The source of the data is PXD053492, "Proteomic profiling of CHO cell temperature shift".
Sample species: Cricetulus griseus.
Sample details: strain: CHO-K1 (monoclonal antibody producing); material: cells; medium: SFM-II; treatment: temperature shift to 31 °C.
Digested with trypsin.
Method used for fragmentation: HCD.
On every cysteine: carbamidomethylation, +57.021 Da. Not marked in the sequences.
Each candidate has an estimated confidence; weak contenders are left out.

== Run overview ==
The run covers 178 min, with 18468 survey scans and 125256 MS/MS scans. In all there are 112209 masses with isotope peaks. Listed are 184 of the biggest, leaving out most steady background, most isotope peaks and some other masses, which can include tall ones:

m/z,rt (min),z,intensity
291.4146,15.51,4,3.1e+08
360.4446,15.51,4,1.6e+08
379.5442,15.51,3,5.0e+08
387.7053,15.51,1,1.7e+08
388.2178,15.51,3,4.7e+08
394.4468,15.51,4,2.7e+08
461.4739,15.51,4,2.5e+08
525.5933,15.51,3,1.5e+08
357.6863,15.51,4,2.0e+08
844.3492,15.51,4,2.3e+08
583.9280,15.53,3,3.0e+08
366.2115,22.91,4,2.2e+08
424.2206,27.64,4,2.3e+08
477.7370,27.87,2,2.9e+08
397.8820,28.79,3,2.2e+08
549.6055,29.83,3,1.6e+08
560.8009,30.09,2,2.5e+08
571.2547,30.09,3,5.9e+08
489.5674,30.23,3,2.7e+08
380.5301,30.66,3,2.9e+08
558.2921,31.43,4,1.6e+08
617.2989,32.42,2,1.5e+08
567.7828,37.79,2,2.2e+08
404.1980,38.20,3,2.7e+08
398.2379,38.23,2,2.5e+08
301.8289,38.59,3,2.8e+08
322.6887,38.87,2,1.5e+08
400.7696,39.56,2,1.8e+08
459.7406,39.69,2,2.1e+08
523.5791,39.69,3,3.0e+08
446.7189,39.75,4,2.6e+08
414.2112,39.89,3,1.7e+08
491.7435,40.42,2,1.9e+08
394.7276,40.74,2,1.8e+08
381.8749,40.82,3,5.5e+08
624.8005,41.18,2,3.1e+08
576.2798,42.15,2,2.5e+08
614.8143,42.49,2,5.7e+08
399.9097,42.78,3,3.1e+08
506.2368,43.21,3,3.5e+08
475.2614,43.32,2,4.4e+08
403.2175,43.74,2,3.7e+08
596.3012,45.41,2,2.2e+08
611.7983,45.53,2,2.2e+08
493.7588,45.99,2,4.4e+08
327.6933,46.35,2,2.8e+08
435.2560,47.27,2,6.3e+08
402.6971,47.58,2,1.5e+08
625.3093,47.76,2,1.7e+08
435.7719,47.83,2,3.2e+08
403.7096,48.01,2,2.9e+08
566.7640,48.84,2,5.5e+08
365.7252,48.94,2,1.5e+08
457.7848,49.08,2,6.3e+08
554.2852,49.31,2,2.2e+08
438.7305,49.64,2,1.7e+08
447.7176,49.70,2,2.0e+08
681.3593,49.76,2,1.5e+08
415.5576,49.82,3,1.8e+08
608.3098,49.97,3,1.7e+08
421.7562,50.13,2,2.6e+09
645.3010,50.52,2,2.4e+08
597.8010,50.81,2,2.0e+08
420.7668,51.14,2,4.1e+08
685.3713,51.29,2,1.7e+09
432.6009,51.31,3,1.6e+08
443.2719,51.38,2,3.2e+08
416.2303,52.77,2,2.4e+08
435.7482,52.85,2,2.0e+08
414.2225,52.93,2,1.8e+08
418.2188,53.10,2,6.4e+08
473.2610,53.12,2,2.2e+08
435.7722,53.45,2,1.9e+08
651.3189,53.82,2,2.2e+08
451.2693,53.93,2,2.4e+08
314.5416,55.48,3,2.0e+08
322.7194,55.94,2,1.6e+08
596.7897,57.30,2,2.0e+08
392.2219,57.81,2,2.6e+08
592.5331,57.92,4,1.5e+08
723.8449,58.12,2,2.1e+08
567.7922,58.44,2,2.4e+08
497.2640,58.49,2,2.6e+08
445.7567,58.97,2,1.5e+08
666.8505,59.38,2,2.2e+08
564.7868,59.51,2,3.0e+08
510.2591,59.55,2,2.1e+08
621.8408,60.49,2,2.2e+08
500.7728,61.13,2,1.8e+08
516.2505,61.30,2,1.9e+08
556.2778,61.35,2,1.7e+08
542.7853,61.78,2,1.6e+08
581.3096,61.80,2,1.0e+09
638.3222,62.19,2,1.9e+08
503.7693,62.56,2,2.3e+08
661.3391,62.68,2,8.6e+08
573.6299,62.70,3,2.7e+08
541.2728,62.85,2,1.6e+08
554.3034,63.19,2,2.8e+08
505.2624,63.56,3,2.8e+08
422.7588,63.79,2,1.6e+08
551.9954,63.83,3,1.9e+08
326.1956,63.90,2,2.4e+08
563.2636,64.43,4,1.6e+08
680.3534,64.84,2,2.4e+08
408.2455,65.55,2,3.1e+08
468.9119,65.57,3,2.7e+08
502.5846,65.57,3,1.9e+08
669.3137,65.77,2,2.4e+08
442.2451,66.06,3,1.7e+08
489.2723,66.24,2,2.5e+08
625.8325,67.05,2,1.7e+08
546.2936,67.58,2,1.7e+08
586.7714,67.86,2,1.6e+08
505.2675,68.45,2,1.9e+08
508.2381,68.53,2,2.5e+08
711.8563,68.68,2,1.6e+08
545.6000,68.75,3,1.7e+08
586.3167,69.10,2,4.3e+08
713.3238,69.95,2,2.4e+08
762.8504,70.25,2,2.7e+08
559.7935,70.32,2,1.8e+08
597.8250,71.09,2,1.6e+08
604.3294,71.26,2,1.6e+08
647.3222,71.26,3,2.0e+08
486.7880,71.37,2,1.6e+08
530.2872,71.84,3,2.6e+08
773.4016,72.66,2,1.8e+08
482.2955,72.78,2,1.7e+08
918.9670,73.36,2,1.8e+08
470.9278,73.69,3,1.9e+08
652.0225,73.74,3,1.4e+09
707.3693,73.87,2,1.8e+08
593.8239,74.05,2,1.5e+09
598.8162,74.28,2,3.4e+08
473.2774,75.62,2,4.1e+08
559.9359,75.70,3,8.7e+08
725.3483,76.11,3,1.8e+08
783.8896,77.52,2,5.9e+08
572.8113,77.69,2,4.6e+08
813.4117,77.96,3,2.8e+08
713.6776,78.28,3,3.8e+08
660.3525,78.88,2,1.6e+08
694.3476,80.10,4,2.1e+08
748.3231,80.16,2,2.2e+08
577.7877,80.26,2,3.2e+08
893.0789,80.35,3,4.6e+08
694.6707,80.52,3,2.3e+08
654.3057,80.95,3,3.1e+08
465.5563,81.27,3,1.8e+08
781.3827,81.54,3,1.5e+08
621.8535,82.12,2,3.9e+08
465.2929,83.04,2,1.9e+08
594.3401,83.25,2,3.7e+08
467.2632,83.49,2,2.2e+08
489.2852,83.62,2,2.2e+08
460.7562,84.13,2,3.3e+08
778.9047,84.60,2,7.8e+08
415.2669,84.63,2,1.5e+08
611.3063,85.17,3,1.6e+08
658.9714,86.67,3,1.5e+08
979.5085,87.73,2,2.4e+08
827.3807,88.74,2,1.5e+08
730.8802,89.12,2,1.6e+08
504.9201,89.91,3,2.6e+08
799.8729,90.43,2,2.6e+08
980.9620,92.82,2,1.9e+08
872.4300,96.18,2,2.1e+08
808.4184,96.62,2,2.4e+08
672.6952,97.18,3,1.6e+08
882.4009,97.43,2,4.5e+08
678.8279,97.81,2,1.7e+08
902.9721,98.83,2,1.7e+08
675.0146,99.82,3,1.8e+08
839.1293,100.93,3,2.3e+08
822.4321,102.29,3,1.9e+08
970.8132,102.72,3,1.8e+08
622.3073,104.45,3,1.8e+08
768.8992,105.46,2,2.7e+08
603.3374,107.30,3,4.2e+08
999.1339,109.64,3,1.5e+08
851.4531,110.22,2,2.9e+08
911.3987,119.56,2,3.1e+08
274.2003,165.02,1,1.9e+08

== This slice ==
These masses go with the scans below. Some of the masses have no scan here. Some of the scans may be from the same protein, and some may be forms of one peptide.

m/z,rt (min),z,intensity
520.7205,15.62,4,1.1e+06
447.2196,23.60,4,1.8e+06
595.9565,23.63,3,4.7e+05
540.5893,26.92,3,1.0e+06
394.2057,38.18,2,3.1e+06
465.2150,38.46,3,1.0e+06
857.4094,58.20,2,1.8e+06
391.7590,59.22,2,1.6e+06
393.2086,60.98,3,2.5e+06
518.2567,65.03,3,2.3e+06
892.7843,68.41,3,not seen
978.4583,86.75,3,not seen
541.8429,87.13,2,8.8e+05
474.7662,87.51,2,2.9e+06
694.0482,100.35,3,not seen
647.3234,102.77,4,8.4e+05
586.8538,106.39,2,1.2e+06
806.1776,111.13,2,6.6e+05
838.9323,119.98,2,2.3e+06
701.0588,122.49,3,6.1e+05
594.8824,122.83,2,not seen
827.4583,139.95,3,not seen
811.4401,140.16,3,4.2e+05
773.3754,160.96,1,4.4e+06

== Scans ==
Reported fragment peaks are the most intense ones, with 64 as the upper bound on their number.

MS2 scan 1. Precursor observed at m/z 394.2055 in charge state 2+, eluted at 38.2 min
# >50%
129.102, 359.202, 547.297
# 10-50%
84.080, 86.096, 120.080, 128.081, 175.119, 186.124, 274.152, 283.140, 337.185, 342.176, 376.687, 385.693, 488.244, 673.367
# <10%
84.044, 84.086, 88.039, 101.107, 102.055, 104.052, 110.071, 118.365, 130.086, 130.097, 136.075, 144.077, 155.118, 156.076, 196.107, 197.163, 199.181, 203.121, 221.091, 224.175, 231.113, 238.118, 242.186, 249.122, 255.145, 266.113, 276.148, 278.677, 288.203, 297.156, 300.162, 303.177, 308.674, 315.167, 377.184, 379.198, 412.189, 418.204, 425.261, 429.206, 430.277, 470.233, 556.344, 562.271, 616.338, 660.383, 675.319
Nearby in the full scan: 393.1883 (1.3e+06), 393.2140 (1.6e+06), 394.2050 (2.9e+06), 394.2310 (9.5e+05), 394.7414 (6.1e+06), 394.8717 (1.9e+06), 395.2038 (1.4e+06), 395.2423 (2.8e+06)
Proposed sequence: not identified

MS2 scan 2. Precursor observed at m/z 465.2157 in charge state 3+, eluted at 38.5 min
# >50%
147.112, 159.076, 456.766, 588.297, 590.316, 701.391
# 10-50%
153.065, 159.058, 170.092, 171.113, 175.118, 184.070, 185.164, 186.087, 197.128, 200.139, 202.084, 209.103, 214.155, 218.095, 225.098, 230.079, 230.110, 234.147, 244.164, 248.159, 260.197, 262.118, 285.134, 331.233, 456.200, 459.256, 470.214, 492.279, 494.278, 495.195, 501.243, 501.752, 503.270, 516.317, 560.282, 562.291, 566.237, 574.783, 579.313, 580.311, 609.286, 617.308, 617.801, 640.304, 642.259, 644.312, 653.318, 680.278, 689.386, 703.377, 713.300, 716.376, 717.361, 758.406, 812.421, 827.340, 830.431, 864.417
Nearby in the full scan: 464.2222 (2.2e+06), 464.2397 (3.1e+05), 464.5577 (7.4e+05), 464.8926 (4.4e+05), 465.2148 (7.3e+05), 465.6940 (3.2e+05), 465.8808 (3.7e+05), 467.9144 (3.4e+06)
Proposed sequence: NMFHSCTGQALK
Estimated confidence: 99%
Competing matches: none close
Protein: Small subunit processome component 20-like (Utp20, G3H683)
Interpreted peaks: y1 147.112; y2 260.197; y3 331.233; y5 516.317; y8 864.417; y9(2+) 501.243; y10(2+) 574.783; y11(2+) 640.304; a2 218.095

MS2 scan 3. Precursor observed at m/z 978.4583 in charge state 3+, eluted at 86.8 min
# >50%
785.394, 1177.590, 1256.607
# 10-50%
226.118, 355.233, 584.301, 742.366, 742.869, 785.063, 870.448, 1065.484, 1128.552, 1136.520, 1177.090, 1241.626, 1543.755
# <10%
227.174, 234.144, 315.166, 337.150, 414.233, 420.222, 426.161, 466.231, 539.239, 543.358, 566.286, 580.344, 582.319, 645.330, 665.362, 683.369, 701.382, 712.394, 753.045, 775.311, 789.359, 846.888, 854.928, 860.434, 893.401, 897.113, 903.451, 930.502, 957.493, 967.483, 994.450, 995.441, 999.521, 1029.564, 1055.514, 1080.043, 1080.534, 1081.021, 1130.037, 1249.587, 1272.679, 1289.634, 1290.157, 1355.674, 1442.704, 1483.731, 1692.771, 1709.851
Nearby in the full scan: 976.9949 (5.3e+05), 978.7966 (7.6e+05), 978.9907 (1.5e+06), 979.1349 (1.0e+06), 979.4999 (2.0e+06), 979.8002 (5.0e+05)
Proposed sequence: SLSDEKEPLEIPDSGSIAATEQECISK
Estimated confidence: 90%
Competing matches: none close
Protein: Small subunit processome component 20-like (Utp20, G3H683)
Interpreted peaks: y2 234.144; y7 893.401; y8 994.450; y9 1065.484; y10 1136.520; y16 1692.771; y16(2+) 846.888; b7 789.359; b11 1241.626
Likely also present: GTGVVTSVPSDSPDDLAALR, 2+, precursor 979.00. Ions: b4 315.166; b5 414.233; y5 543.358; b8 701.382; y9 957.493; y12 1256.607; y13 1355.674; y14 1442.704; y15 1543.755

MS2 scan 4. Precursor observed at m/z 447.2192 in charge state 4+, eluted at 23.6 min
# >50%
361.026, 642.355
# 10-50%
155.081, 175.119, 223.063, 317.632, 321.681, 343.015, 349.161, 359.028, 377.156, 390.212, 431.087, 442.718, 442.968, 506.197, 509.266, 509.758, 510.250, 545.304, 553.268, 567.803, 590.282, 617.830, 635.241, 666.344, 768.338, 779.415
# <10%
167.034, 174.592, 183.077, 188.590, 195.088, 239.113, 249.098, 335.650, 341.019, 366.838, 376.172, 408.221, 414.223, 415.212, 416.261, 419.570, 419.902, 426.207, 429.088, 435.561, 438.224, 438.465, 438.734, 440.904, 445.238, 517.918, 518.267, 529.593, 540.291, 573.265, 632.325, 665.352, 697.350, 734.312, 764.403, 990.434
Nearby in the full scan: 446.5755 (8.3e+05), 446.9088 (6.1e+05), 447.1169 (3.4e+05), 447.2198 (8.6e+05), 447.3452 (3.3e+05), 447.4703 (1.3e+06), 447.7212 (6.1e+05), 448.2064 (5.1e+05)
Proposed sequence: QAGHEEVQQHPEQLR
Estimated confidence: 99%
Competing matches: none close
Protein: Golgi integral membrane protein 4 (Golim4, G3HQ97)
Interpreted peaks: y1 175.119; y3 416.261; y4 545.304; y5 642.355; y5(2+) 321.681; y6 779.415; y6(2+) 390.212; y8(2+) 518.267; y9(2+) 567.803; y10(2+) 632.325; y13(3+) 529.593; y14(3+) 553.268; b7(2+) 376.172; y7-18(2+) 445.238; y8-18(2+) 509.266; y8-17(2+) 509.758; b2-17 183.077; b3-18 239.113; b4-17 377.156; b4-18(2+) 188.590; b5-17 506.197; b6-17 635.241; b6-18(2+) 317.632; b7-17 734.312; b9-17 990.434; prec-18(4+) 442.718; prec-17(4+) 442.968; GH internal 195.088

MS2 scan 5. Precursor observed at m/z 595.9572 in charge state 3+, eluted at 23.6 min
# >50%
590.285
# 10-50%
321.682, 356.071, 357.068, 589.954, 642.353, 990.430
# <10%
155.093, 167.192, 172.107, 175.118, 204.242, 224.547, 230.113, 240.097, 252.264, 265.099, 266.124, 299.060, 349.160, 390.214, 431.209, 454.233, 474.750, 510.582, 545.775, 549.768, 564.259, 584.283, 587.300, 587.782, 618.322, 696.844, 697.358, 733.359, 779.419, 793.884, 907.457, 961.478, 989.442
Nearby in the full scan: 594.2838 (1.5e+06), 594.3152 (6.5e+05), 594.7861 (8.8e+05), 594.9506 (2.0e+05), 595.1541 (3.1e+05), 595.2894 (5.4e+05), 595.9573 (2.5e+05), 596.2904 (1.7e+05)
Same neutral mass as scan 4, at another charge and at about the same time. Shared peaks include that scan's y1, y5, y5(2+), y6 and y6(2+).
Proposed sequence: QAGHEEVQQHPEQLR
Estimated confidence: 90%
Competing matches: none close
Protein: Golgi integral membrane protein 4 (Golim4, G3HQ97)
Interpreted peaks: y1 175.118; y5 642.353; y5(2+) 321.682; y6 779.419; y6(2+) 390.214; y7 907.457; y7(2+) 454.233; y11(2+) 696.844; y12(3+) 510.582; y13(2+) 793.884; b3-17 240.097; b9-18 989.442; b9-17 990.430; a2 172.107; prec-18(3+) 589.954; prec-17(3+) 590.285; QH internal 266.124

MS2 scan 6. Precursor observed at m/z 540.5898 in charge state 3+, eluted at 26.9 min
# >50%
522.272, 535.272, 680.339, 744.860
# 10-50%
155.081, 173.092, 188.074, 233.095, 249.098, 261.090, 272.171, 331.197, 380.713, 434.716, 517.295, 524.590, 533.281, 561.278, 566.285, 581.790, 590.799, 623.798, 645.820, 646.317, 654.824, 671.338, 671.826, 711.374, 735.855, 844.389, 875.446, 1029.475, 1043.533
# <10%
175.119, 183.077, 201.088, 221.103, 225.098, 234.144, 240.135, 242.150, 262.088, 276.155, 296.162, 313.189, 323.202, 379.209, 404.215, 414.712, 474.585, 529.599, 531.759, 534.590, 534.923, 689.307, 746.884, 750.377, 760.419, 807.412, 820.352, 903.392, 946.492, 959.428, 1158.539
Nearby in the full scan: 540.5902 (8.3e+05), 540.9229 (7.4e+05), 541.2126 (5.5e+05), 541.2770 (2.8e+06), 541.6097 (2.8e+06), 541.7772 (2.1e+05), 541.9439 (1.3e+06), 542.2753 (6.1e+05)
Proposed sequence: MELDREEKEEPSK
Estimated confidence: 99%
Competing matches: none close
Protein: Small subunit processome component 20-like (Utp20, G3H683)
Interpreted peaks: y2 234.144; y3 331.197; y9(2+) 566.285; y10(2+) 623.798; y11(2+) 680.339; y12(2+) 744.860; b2 261.090; b7 903.392; y3-18 313.189; y7-18(2+) 414.712; y11-18(2+) 671.338; y11-17(2+) 671.826; y12-18(2+) 735.855; a2 233.095; prec-18(3+) 534.590; prec-18(3+) isotope 534.923
Likely also present: EAIQHPADDKLQEK, 3+, precursor 541.28. Ions: b2 201.088; y2 276.155; y3 404.215; y4 517.295; y6 760.419; y7 875.446; y9 1043.533

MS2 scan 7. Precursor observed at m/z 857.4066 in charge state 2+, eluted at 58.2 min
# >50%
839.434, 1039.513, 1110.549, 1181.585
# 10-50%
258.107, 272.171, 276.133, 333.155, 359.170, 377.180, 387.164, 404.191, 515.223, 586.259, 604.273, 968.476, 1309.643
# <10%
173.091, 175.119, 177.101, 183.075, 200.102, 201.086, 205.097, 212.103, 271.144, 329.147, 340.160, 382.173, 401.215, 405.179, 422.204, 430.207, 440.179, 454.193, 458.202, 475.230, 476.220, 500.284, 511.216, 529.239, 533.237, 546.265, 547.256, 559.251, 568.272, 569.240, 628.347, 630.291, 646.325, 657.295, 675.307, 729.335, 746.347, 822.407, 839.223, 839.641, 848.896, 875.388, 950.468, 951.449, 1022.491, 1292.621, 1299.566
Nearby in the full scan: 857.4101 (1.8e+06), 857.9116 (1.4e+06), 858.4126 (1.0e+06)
Proposed sequence: EAGFQAAAEPNQVEPR
Estimated confidence: 99%
Competing matches: none close
Protein: Golgi integral membrane protein 4 (Golim4, G3HQ97)
Interpreted peaks: y1 175.119; y2 272.171; y3 401.215; y4 500.284; y5 628.347; y7 839.434; y8 968.476; y9 1039.513; y10 1110.549; y11 1181.585; y12 1309.643; b2 201.086; b3 258.107; b4 405.179; b5 533.237; b6 604.273; b7 675.307; b8 746.347; b9 875.388; y7-17 822.407; y8-18 950.468; y8-17 951.449; y9-17 1022.491; y12-17 1292.621; y12-18(2+) 646.325; b2-18 183.075; b4-18 387.164; b5-18 515.223; b6-18 586.259; b7-18 657.295; a2 173.091; a4 377.180; prec-17(2+) 848.896; GF-28 internal 177.101; QA internal 200.102; GF internal 205.097; PN internal 212.103; FQ internal 276.133; GFQ internal 333.155; PNQ internal 340.160; AGFQ internal 404.191; PNQVE internal 568.272

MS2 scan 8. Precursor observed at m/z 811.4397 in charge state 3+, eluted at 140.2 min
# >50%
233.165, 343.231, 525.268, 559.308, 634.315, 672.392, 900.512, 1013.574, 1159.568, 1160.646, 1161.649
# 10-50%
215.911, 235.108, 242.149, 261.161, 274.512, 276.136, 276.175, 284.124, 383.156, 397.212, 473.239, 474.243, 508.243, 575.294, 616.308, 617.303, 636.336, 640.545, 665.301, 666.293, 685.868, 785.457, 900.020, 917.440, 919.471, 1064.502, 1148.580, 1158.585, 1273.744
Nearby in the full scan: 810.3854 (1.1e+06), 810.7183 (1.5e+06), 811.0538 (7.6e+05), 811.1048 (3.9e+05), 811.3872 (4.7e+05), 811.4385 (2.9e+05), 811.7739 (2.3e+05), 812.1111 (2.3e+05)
Proposed sequence: FLSGTQPGEIQLFLDLLSEPVK with an M+1 precursor
Estimated confidence: 90%
Competing matches: none close
Protein: Small subunit processome component 20-like (Utp20, G3H683)
Interpreted peaks: y3 343.231; y5 559.308; y6 672.392; y8 900.512; y9 1013.574; y10 1160.646; y11 1273.744; b2 261.161; b6 634.315; b9 917.440; b11 1158.585; b6-18 616.308; b6-17 617.303; a2 233.165; IQ internal 242.149; PGE internal 284.124; PGEIQ internal 525.268; y10 isotope 1161.649

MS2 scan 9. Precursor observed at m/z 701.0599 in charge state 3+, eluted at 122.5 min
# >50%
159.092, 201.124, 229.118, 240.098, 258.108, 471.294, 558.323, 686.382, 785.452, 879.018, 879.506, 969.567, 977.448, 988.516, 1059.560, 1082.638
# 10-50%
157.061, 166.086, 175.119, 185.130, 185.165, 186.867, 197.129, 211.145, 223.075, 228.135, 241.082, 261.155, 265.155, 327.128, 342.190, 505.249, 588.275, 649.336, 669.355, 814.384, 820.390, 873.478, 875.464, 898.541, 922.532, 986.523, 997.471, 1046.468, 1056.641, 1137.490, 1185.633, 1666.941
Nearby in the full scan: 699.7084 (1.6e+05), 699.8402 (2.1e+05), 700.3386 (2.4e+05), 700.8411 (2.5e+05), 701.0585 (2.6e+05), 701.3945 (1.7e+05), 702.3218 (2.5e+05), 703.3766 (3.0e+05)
Proposed sequence: EQSPVLDHLLAIVQSPLNK
Estimated confidence: 99%
Competing matches: none close
Protein: Small subunit processome component 20-like (Utp20, G3H683)
Interpreted peaks: y2 261.155; y4 471.294; y5 558.323; y6 686.382; y7 785.452; y8 898.541; y9 969.567; y16(2+) 879.018; y17(2+) 922.532; b2 258.108; y6-17 669.355; b2-18 240.098; b2-17 241.082; b3-18 327.128; b11-18 1185.633; LA internal 185.130; PV internal 197.129; LD-28 internal 201.124; PL internal 211.145; VQ internal 228.135; LD internal 229.118

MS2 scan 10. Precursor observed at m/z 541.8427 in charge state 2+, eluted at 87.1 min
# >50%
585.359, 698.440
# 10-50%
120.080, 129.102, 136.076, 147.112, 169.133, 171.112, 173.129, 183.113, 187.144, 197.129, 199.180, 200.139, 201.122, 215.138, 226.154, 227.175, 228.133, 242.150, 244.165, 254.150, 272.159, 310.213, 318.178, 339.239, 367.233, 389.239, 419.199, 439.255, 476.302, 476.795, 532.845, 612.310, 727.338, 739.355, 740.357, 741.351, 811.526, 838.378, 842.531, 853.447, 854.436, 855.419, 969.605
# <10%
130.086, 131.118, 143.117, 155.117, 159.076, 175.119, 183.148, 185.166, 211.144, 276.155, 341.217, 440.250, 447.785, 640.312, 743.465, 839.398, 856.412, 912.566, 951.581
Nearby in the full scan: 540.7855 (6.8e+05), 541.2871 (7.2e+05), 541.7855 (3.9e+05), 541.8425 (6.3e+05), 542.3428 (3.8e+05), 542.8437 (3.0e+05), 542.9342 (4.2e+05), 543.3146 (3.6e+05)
Proposed sequence: LGTLLPVIEK
Estimated confidence: 99%
Competing matches: none close
Protein: Small subunit processome component 20-like (Utp20, G3H683)
Interpreted peaks: y1 147.112; y2 276.155; y3 389.239; y5 585.359; y6 698.440; y7 811.526; y8 912.566; b2 171.112; b3 272.159; y1-18 129.102; y1-17 130.086; y8-18(2+) 447.785; y9-18 951.581; b3-18 254.150; b4-18 367.233; a2 143.117; a3 244.165; LPV internal 310.213; PVIE internal 439.255

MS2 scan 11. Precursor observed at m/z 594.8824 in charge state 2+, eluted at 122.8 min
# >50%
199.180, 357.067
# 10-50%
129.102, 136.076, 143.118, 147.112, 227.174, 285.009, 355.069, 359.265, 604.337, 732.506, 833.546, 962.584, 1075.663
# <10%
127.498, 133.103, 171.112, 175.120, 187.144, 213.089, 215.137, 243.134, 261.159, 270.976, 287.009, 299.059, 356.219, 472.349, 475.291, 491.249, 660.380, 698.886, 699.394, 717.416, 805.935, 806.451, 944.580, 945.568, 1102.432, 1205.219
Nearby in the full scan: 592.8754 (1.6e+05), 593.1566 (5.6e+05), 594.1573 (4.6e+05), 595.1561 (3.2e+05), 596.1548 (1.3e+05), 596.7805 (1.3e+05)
Proposed sequence: LLETFLILVK
Estimated confidence: 99%
Competing matches: none close
Protein: Small subunit processome component 20-like (Utp20, G3H683)
Interpreted peaks: y1 147.112; y3 359.265; y4 472.349; y6 732.506; y7 833.546; y8 962.584; y9 1075.663; b2 227.174; b3 356.219; b5 604.337; b6 717.416; y1-18 129.102; y8-18 944.580; y8-17 945.568; b6-18 699.394; a2 199.180; LE-28 internal 215.137; LE internal 243.134; FL internal 261.159; TFLI internal 475.291; LETF internal 491.249

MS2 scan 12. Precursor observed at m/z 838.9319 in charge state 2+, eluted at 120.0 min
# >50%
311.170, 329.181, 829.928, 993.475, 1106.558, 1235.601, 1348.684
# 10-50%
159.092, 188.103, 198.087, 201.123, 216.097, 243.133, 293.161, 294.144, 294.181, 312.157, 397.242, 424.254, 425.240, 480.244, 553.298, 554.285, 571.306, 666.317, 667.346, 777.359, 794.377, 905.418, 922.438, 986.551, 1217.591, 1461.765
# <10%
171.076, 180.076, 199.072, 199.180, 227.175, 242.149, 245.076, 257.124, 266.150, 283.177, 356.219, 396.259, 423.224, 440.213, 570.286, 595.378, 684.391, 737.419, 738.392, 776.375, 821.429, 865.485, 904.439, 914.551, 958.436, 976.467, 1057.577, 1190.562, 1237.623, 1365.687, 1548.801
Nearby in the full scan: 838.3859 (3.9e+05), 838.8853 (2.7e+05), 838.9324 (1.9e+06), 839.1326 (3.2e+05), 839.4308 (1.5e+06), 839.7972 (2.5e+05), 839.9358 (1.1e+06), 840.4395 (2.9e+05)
Proposed sequence: QSIIELAQQWGEFK
Estimated confidence: 99%
Competing matches: none close
Protein: Branched-chain-amino-acid aminotransferase (Bcat1, A0A8C2M2P4)
Interpreted peaks: y2 294.181; y3 423.224; y4 480.244; y5 666.317; y6 794.377; y7 922.438; y8 993.475; y9 1106.558; y10 1235.601; y11 1348.684; y12 1461.765; y13 1548.801; b2 216.097; b3 329.181; b5 571.306; b6 684.391; y6-18 776.375; y6-17 777.359; y7-17 905.418; y10-18 1217.591; b2-18 198.087; b2-17 199.072; b3-18 311.170; b3-17 312.157; b4-18 424.254; b4-17 425.240; b5-18 553.298; b5-17 554.285; b7-18 737.419; b11-17 1237.623; b12-18 1365.687; a2 188.103; prec-18(2+) 829.928; II-28 internal 199.180; SI internal 201.123; II internal 227.175; IE internal 243.133; QQ internal 257.124; IIE internal 356.219; immonium W 159.092

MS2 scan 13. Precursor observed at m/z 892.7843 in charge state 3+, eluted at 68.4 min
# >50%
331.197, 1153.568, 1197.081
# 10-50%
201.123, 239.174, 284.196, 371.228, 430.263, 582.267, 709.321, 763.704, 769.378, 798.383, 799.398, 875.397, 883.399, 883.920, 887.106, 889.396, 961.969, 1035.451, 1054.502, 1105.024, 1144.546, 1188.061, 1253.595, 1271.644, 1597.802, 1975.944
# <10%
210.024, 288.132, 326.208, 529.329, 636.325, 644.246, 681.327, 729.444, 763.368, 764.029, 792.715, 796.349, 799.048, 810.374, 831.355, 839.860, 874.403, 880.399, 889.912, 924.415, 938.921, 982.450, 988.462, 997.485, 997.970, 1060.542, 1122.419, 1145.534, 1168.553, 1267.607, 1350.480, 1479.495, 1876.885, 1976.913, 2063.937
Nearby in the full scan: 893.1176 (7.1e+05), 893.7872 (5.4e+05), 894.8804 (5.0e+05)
Proposed sequence: GLLSPTNATSHPQTPNSEDTVVVPSK
Estimated confidence: 99%
Competing matches: none close
Protein: Chromatin assembly factor 1 subunit A (Chaf1a, G3HCF9)
Interpreted peaks: y3 331.197; y4 430.263; y5 529.329; y7 729.444; y10 1060.542; y12 1271.644; y12(2+) 636.325; y15 1597.802; y15(2+) 799.398; y18(2+) 961.969; y19(2+) 997.485; y20(2+) 1054.502; y21(2+) 1105.024; y22(2+) 1153.568; y23(2+) 1197.081; y23(3+) 798.383; y24(2+) 1253.595; b3 284.196; b4 371.228; y19-18 1975.944; y19-17 1976.913; y22-18(2+) 1144.546; y23-18(2+) 1188.061; prec-17(3+) 887.106; LS internal 201.123; PNSEDT internal 644.246

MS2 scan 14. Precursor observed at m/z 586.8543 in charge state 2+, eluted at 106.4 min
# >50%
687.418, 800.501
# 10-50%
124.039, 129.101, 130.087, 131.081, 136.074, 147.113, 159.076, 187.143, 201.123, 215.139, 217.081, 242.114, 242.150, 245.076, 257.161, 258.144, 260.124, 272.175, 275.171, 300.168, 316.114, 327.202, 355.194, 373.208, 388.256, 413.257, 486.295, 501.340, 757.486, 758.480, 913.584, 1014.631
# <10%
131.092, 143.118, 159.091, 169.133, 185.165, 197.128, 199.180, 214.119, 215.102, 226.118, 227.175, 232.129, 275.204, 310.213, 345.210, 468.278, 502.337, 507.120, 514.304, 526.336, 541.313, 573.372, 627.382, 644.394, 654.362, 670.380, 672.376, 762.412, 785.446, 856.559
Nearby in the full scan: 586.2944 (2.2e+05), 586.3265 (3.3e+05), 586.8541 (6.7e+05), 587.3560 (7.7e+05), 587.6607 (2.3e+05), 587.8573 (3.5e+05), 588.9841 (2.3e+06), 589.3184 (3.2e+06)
Proposed sequence: SATLLWLIQK
Estimated confidence: 99%
Competing matches: none close
Protein: Small subunit processome component 20-like (Utp20, G3H683)
Interpreted peaks: y1 147.113; y2 275.171; y3 388.256; y4 501.340; y5 687.418; y6 800.501; y7 913.584; y8 1014.631; b2 159.076; b3 260.124; b4 373.208; b5 486.295; b6 672.376; y1-18 129.101; y1-17 130.087; y2-18 257.161; y2-17 258.144; b3-18 242.114; b4-18 355.194; b5-18 468.278; b6-18 654.362; a2 131.081; a3 232.129; a4 345.210; TL-28 internal 187.143; TL-18 internal 197.128; LL-28 internal 199.180; TL internal 215.139; LL internal 227.175; IQ internal 242.150; LW-28 internal 272.175; LW internal 300.168; LLW internal 413.257; TLLW internal 514.304; LLWL internal 526.336; WLIQ internal 541.313; immonium W 159.091

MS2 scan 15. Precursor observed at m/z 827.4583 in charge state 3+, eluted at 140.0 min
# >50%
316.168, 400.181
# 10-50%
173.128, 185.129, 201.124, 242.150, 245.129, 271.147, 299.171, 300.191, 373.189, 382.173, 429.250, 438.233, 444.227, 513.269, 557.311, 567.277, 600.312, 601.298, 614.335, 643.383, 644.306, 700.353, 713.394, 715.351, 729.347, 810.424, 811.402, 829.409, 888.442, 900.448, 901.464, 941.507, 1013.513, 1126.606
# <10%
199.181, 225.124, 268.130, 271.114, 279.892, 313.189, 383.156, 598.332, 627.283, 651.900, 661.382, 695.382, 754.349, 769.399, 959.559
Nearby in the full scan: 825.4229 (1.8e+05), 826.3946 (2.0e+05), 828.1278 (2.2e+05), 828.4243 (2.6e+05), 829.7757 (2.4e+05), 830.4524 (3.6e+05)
Proposed sequence: SLVLTFPAEPSVLLLADLYYQK
Estimated confidence: 90%
Competing matches: none close
Protein: Small subunit processome component 20-like (Utp20, G3H683)
Interpreted peaks: y3 438.233; y4 601.298; y6 829.409; y7 900.448; y8 1013.513; y9 1126.606; y12(2+) 713.394; b2 201.124; b3 300.191; b6 661.382; y6-18 811.402; b6-18 643.383; a2 173.128

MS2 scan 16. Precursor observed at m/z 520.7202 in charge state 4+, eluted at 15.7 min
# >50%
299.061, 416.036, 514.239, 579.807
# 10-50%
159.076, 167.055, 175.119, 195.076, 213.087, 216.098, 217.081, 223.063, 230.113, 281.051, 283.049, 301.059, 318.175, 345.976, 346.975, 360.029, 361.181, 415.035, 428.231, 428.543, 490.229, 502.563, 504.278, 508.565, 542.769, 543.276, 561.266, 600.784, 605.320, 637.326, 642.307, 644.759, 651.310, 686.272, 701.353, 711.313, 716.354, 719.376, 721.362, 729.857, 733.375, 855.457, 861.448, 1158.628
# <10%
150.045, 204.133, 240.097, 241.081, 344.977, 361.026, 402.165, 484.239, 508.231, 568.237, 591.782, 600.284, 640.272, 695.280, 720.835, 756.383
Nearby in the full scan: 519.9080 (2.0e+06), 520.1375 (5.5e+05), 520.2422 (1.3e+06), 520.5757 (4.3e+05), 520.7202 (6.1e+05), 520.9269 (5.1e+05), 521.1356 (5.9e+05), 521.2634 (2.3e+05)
Proposed sequence: AESHEPGHQEADTEAEADR with an M+1 precursor
Estimated confidence: 85%
Competing matches: none close
Protein: Golgi integral membrane protein 4 (Golim4, G3HQ97)
Interpreted peaks: y1 175.119; y3 361.181; y4 490.229; y5 561.266; b12(2+) 644.759; b13(2+) 695.280; b13-18(2+) 686.272

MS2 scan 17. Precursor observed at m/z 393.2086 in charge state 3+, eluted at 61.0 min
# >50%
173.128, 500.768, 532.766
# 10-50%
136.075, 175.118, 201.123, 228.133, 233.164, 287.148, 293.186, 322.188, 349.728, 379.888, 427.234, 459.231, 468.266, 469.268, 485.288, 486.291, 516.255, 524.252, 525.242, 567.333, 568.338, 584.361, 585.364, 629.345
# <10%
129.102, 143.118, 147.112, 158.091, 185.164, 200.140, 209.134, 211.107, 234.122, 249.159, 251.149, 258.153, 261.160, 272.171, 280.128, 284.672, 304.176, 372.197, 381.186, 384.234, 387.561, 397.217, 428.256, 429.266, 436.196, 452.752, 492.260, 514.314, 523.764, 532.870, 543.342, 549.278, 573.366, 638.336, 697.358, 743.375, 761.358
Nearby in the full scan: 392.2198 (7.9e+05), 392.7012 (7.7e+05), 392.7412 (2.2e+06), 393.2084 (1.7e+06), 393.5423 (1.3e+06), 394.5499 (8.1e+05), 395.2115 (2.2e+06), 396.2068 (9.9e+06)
Proposed sequence: LFRPDLNM[+15.9949]R
Estimated confidence: 99%
Competing matches: none close
Protein: Branched-chain-amino-acid aminotransferase (Bcat1, A0A8C2M2P4)
Interpreted peaks: y1 175.118; y3 436.196; y4 549.278; y6 761.358; y6(2+) 381.186; y7(2+) 459.231; y8(2+) 532.766; b2 261.160; b3(2+) 209.134; b4 514.314; b5 629.345; y1-17 158.091; y3-64 372.197; y6-64 697.358; y7-64(2+) 427.234; y8-64(2+) 500.768; y8-18(2+) 523.764; y8-17(2+) 524.252; a2 233.164; FRPD internal 516.255

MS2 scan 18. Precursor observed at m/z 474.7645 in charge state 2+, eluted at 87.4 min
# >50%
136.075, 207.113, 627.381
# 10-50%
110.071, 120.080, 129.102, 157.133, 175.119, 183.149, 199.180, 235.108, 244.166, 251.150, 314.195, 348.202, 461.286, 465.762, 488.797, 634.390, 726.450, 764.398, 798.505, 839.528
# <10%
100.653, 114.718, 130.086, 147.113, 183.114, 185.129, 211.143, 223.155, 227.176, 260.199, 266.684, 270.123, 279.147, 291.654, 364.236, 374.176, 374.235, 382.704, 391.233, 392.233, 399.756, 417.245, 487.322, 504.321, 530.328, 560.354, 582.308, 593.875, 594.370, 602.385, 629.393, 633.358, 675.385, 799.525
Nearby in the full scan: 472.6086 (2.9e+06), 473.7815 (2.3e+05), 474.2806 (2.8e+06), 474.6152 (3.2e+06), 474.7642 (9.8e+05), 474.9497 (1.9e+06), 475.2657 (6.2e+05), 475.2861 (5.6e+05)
Proposed sequence: ALMELFPK
Estimated confidence: 99%
Competing matches: none close
Protein: Small subunit processome component 20-like (Utp20, G3H683)
Interpreted peaks: y1 147.113; y2 244.166; y3 391.233; y4 504.321; y5 633.358; y6 764.398; y6(2+) 382.704; b2 185.129; y1-18 129.102; y1-17 130.086; a2 157.133; prec-18(2+) 465.762; immonium F 120.080
Likely also present: YAPLHLVPLIER, 3+, precursor 474.28. Ions: y1 175.119; b2 235.108; y3 417.245; y4 530.328; b5 582.308; y5 627.381; y6 726.450

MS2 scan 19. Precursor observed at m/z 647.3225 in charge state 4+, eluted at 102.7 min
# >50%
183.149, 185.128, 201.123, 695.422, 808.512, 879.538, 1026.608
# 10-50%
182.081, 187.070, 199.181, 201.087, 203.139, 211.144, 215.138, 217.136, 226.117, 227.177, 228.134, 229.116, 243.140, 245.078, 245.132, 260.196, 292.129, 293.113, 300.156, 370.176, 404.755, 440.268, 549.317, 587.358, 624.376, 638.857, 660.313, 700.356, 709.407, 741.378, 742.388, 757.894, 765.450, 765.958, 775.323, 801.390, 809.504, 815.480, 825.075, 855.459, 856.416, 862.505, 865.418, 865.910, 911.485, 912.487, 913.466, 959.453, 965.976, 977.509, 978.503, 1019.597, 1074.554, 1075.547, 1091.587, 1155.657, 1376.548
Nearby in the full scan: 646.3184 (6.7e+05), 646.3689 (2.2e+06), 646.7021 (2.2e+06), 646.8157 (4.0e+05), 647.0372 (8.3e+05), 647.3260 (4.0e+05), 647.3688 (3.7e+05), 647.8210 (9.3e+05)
Proposed sequence: LADIDKDGMLDDEEFALANHLIK
Estimated confidence: 99%
Competing matches: none close
Protein: EH domain-containing protein 3 (Ehd3, G3I4G0)
Interpreted peaks: y2 260.196; y5 624.376; y6 695.422; y7 808.512; y7(2+) 404.755; y8 879.538; y8(2+) 440.268; y9 1026.608; y10 1155.657; y12(2+) 700.356; y17(2+) 965.976; y21(3+) 801.390; y22(3+) 825.075; b2 185.128; b3 300.156; b9 959.453; y8-17 862.505

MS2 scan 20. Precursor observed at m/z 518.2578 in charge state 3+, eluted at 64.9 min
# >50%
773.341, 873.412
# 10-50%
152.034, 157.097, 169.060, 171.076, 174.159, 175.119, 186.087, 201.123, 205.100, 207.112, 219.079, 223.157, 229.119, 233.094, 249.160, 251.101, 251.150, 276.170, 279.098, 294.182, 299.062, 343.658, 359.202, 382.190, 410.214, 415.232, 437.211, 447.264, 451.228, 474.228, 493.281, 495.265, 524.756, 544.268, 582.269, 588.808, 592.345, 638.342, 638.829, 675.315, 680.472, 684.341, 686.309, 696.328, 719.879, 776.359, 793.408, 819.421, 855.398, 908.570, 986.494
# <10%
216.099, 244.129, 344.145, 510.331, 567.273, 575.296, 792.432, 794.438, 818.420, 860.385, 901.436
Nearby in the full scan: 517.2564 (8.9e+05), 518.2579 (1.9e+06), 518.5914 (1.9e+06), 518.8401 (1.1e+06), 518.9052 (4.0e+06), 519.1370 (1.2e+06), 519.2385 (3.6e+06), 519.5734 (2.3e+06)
Proposed sequence: GQMLHIPTMENGPK
Estimated confidence: 99%
Competing matches: none close
Protein: Branched-chain-amino-acid aminotransferase (Bcat1, A0A8C2M2P4)
Interpreted peaks: y4 415.232; y5 544.268; y6 675.315; y7 776.359; y8 873.412; y8(2+) 437.211; y9 986.494; y12(2+) 684.341; b2 186.087; b5 567.273; y8-18 855.398; b2-17 169.060; MLH internal 382.190
Likely also present: YDLDFKSPDDPSR, 3+, precursor 518.91. Ions: y1 175.119; b2 279.098; y3 359.202; y4 474.228; y6 686.309; y7 773.341; y8 901.436

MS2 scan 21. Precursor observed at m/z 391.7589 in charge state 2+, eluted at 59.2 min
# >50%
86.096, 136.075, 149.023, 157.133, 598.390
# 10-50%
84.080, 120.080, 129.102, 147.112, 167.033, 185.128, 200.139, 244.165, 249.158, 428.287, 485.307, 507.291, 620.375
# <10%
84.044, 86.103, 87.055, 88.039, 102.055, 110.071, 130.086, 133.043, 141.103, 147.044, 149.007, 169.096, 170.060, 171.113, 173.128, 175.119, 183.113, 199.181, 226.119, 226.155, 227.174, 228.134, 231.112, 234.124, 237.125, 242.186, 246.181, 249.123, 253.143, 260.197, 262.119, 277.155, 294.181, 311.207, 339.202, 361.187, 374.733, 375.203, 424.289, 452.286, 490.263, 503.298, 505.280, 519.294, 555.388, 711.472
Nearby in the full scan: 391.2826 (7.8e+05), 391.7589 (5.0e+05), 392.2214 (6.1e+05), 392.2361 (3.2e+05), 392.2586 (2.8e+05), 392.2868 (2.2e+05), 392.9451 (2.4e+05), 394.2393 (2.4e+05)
Proposed sequence: ALLGPALK
Estimated confidence: 99%
Competing matches: none close
Protein: Replication factor C subunit 2 (Rfc2, A0A9J7JIC1)
Interpreted peaks: y1 147.112; y2 260.197; y4 428.287; y5 485.307; y6 598.390; y7 711.472; b2 185.128; b5 452.286; y1-18 129.102; y1-17 130.086; y2-18 242.186; a2 157.133; a5 424.289; PA-28 internal 141.103; PA internal 169.096; LG internal 171.113; LL-28 internal 199.181; GPA internal 226.119; LL internal 227.174; LGPA internal 339.202; immonium K-17 84.080; immonium L/I 86.096

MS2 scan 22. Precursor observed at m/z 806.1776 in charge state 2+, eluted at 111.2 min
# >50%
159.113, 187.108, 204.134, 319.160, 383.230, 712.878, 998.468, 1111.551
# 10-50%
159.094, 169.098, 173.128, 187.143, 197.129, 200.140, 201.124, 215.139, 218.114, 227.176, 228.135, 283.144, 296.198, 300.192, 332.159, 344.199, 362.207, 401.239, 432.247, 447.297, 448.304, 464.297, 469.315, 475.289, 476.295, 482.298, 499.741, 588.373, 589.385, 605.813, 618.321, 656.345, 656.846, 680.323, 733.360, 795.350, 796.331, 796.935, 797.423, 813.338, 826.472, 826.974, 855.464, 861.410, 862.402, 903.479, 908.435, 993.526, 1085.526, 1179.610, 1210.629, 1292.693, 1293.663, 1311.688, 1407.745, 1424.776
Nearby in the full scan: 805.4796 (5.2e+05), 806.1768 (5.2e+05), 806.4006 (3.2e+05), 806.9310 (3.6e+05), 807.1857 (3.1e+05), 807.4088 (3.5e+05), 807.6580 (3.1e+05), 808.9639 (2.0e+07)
Proposed sequence: unidentified

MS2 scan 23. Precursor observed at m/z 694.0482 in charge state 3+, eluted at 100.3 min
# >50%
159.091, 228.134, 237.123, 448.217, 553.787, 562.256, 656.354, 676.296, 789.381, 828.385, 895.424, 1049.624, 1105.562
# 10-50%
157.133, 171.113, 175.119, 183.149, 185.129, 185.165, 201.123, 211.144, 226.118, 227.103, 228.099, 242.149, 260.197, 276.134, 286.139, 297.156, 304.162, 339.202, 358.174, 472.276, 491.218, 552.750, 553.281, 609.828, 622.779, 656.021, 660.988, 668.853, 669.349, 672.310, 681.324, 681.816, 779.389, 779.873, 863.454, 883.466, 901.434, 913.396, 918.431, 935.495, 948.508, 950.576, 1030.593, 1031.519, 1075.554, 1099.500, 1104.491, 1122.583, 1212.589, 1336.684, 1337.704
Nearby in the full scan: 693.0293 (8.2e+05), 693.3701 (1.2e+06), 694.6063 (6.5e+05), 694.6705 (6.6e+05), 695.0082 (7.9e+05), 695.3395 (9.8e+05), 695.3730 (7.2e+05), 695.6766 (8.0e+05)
Proposed sequence: ALLGPALKDAVLELNASNDR
Estimated confidence: 99%
Competing matches: none close
Protein: Replication factor C subunit 2 (Rfc2, A0A9J7JIC1)
Interpreted peaks: y1 175.119; y4 491.218; y5 562.256; y6 676.296; y7 789.381; y8 918.431; y9 1031.519; y16(2+) 863.454; y18(2+) 948.508; b2 185.129; b10 950.576; b11 1049.624; y17-17(2+) 883.466; a2 157.133; GPA internal 226.118; DAV internal 286.139; LGPA internal 339.202
Likely also present: KLNNDENVDGLLVQLPLPEHIDER, 4+, precursor 693.36. Ions: y2 304.162; b7 828.385; y7 895.424; b10 1099.500; y9 1105.562; b11 1212.589

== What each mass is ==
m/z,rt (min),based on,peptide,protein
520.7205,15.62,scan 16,AESHEPGHQEADTEAEADR with an M+1 precursor,Golim4
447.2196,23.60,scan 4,QAGHEEVQQHPEQLR,Golim4
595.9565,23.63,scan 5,QAGHEEVQQHPEQLR,Golim4
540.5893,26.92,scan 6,MELDREEKEEPSK,Utp20
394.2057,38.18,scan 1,unknown,-
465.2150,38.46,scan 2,NMFHSCTGQALK,Utp20
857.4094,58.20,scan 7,EAGFQAAAEPNQVEPR,Golim4
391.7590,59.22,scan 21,ALLGPALK,Rfc2
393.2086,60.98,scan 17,LFRPDLNM[+15.9949]R,Bcat1
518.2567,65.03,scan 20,GQMLHIPTMENGPK,Bcat1
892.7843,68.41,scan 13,GLLSPTNATSHPQTPNSEDTVVVPSK,Chaf1a
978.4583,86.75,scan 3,SLSDEKEPLEIPDSGSIAATEQECISK,Utp20
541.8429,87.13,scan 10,LGTLLPVIEK,Utp20
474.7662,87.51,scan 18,ALMELFPK,Utp20
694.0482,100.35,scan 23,ALLGPALKDAVLELNASNDR,Rfc2
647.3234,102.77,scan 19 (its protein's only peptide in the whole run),LADIDKDGMLDDEEFALANHLIK,Ehd3 (rests on one peptide)
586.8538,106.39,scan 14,SATLLWLIQK,Utp20
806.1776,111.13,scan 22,unknown,-
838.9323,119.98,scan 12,QSIIELAQQWGEFK,Bcat1
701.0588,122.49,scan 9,EQSPVLDHLLAIVQSPLNK,Utp20
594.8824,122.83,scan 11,LLETFLILVK,Utp20
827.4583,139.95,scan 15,SLVLTFPAEPSVLLLADLYYQK,Utp20
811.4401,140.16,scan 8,FLSGTQPGEIQLFLDLLSEPVK with an M+1 precursor,Utp20
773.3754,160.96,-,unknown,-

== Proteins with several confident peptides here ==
- Scans 2, 3, 6, 8, 9, 10, 11, 14, 15 and 18: 10 peptides of Small subunit processome component 20-like (Utp20, G3H683). These scans cover residues 237-248, 322-331, 492-510, 591-612, 626-633, 1045-1066, 1732-1758, 2401-2410 and 2604-2626 of its 2786 residues.
- Scans 4, 5, 7 and 16: 3 peptides of Golgi integral membrane protein 4 (Golim4, G3HQ97). These scans cover residues 309-324, 457-471 and 518-536 of its 687 residues.
- Scans 12, 17 and 20: 3 peptides of Branched-chain-amino-acid aminotransferase (Bcat1, A0A8C2M2P4). These scans cover residues 170-178, 352-365 and 407-420 of its 446 residues.
- Scans 21 and 23: 2 peptides of Replication factor C subunit 2 (Rfc2, A0A9J7JIC1). These scans cover residues 90-109 of its 392 residues.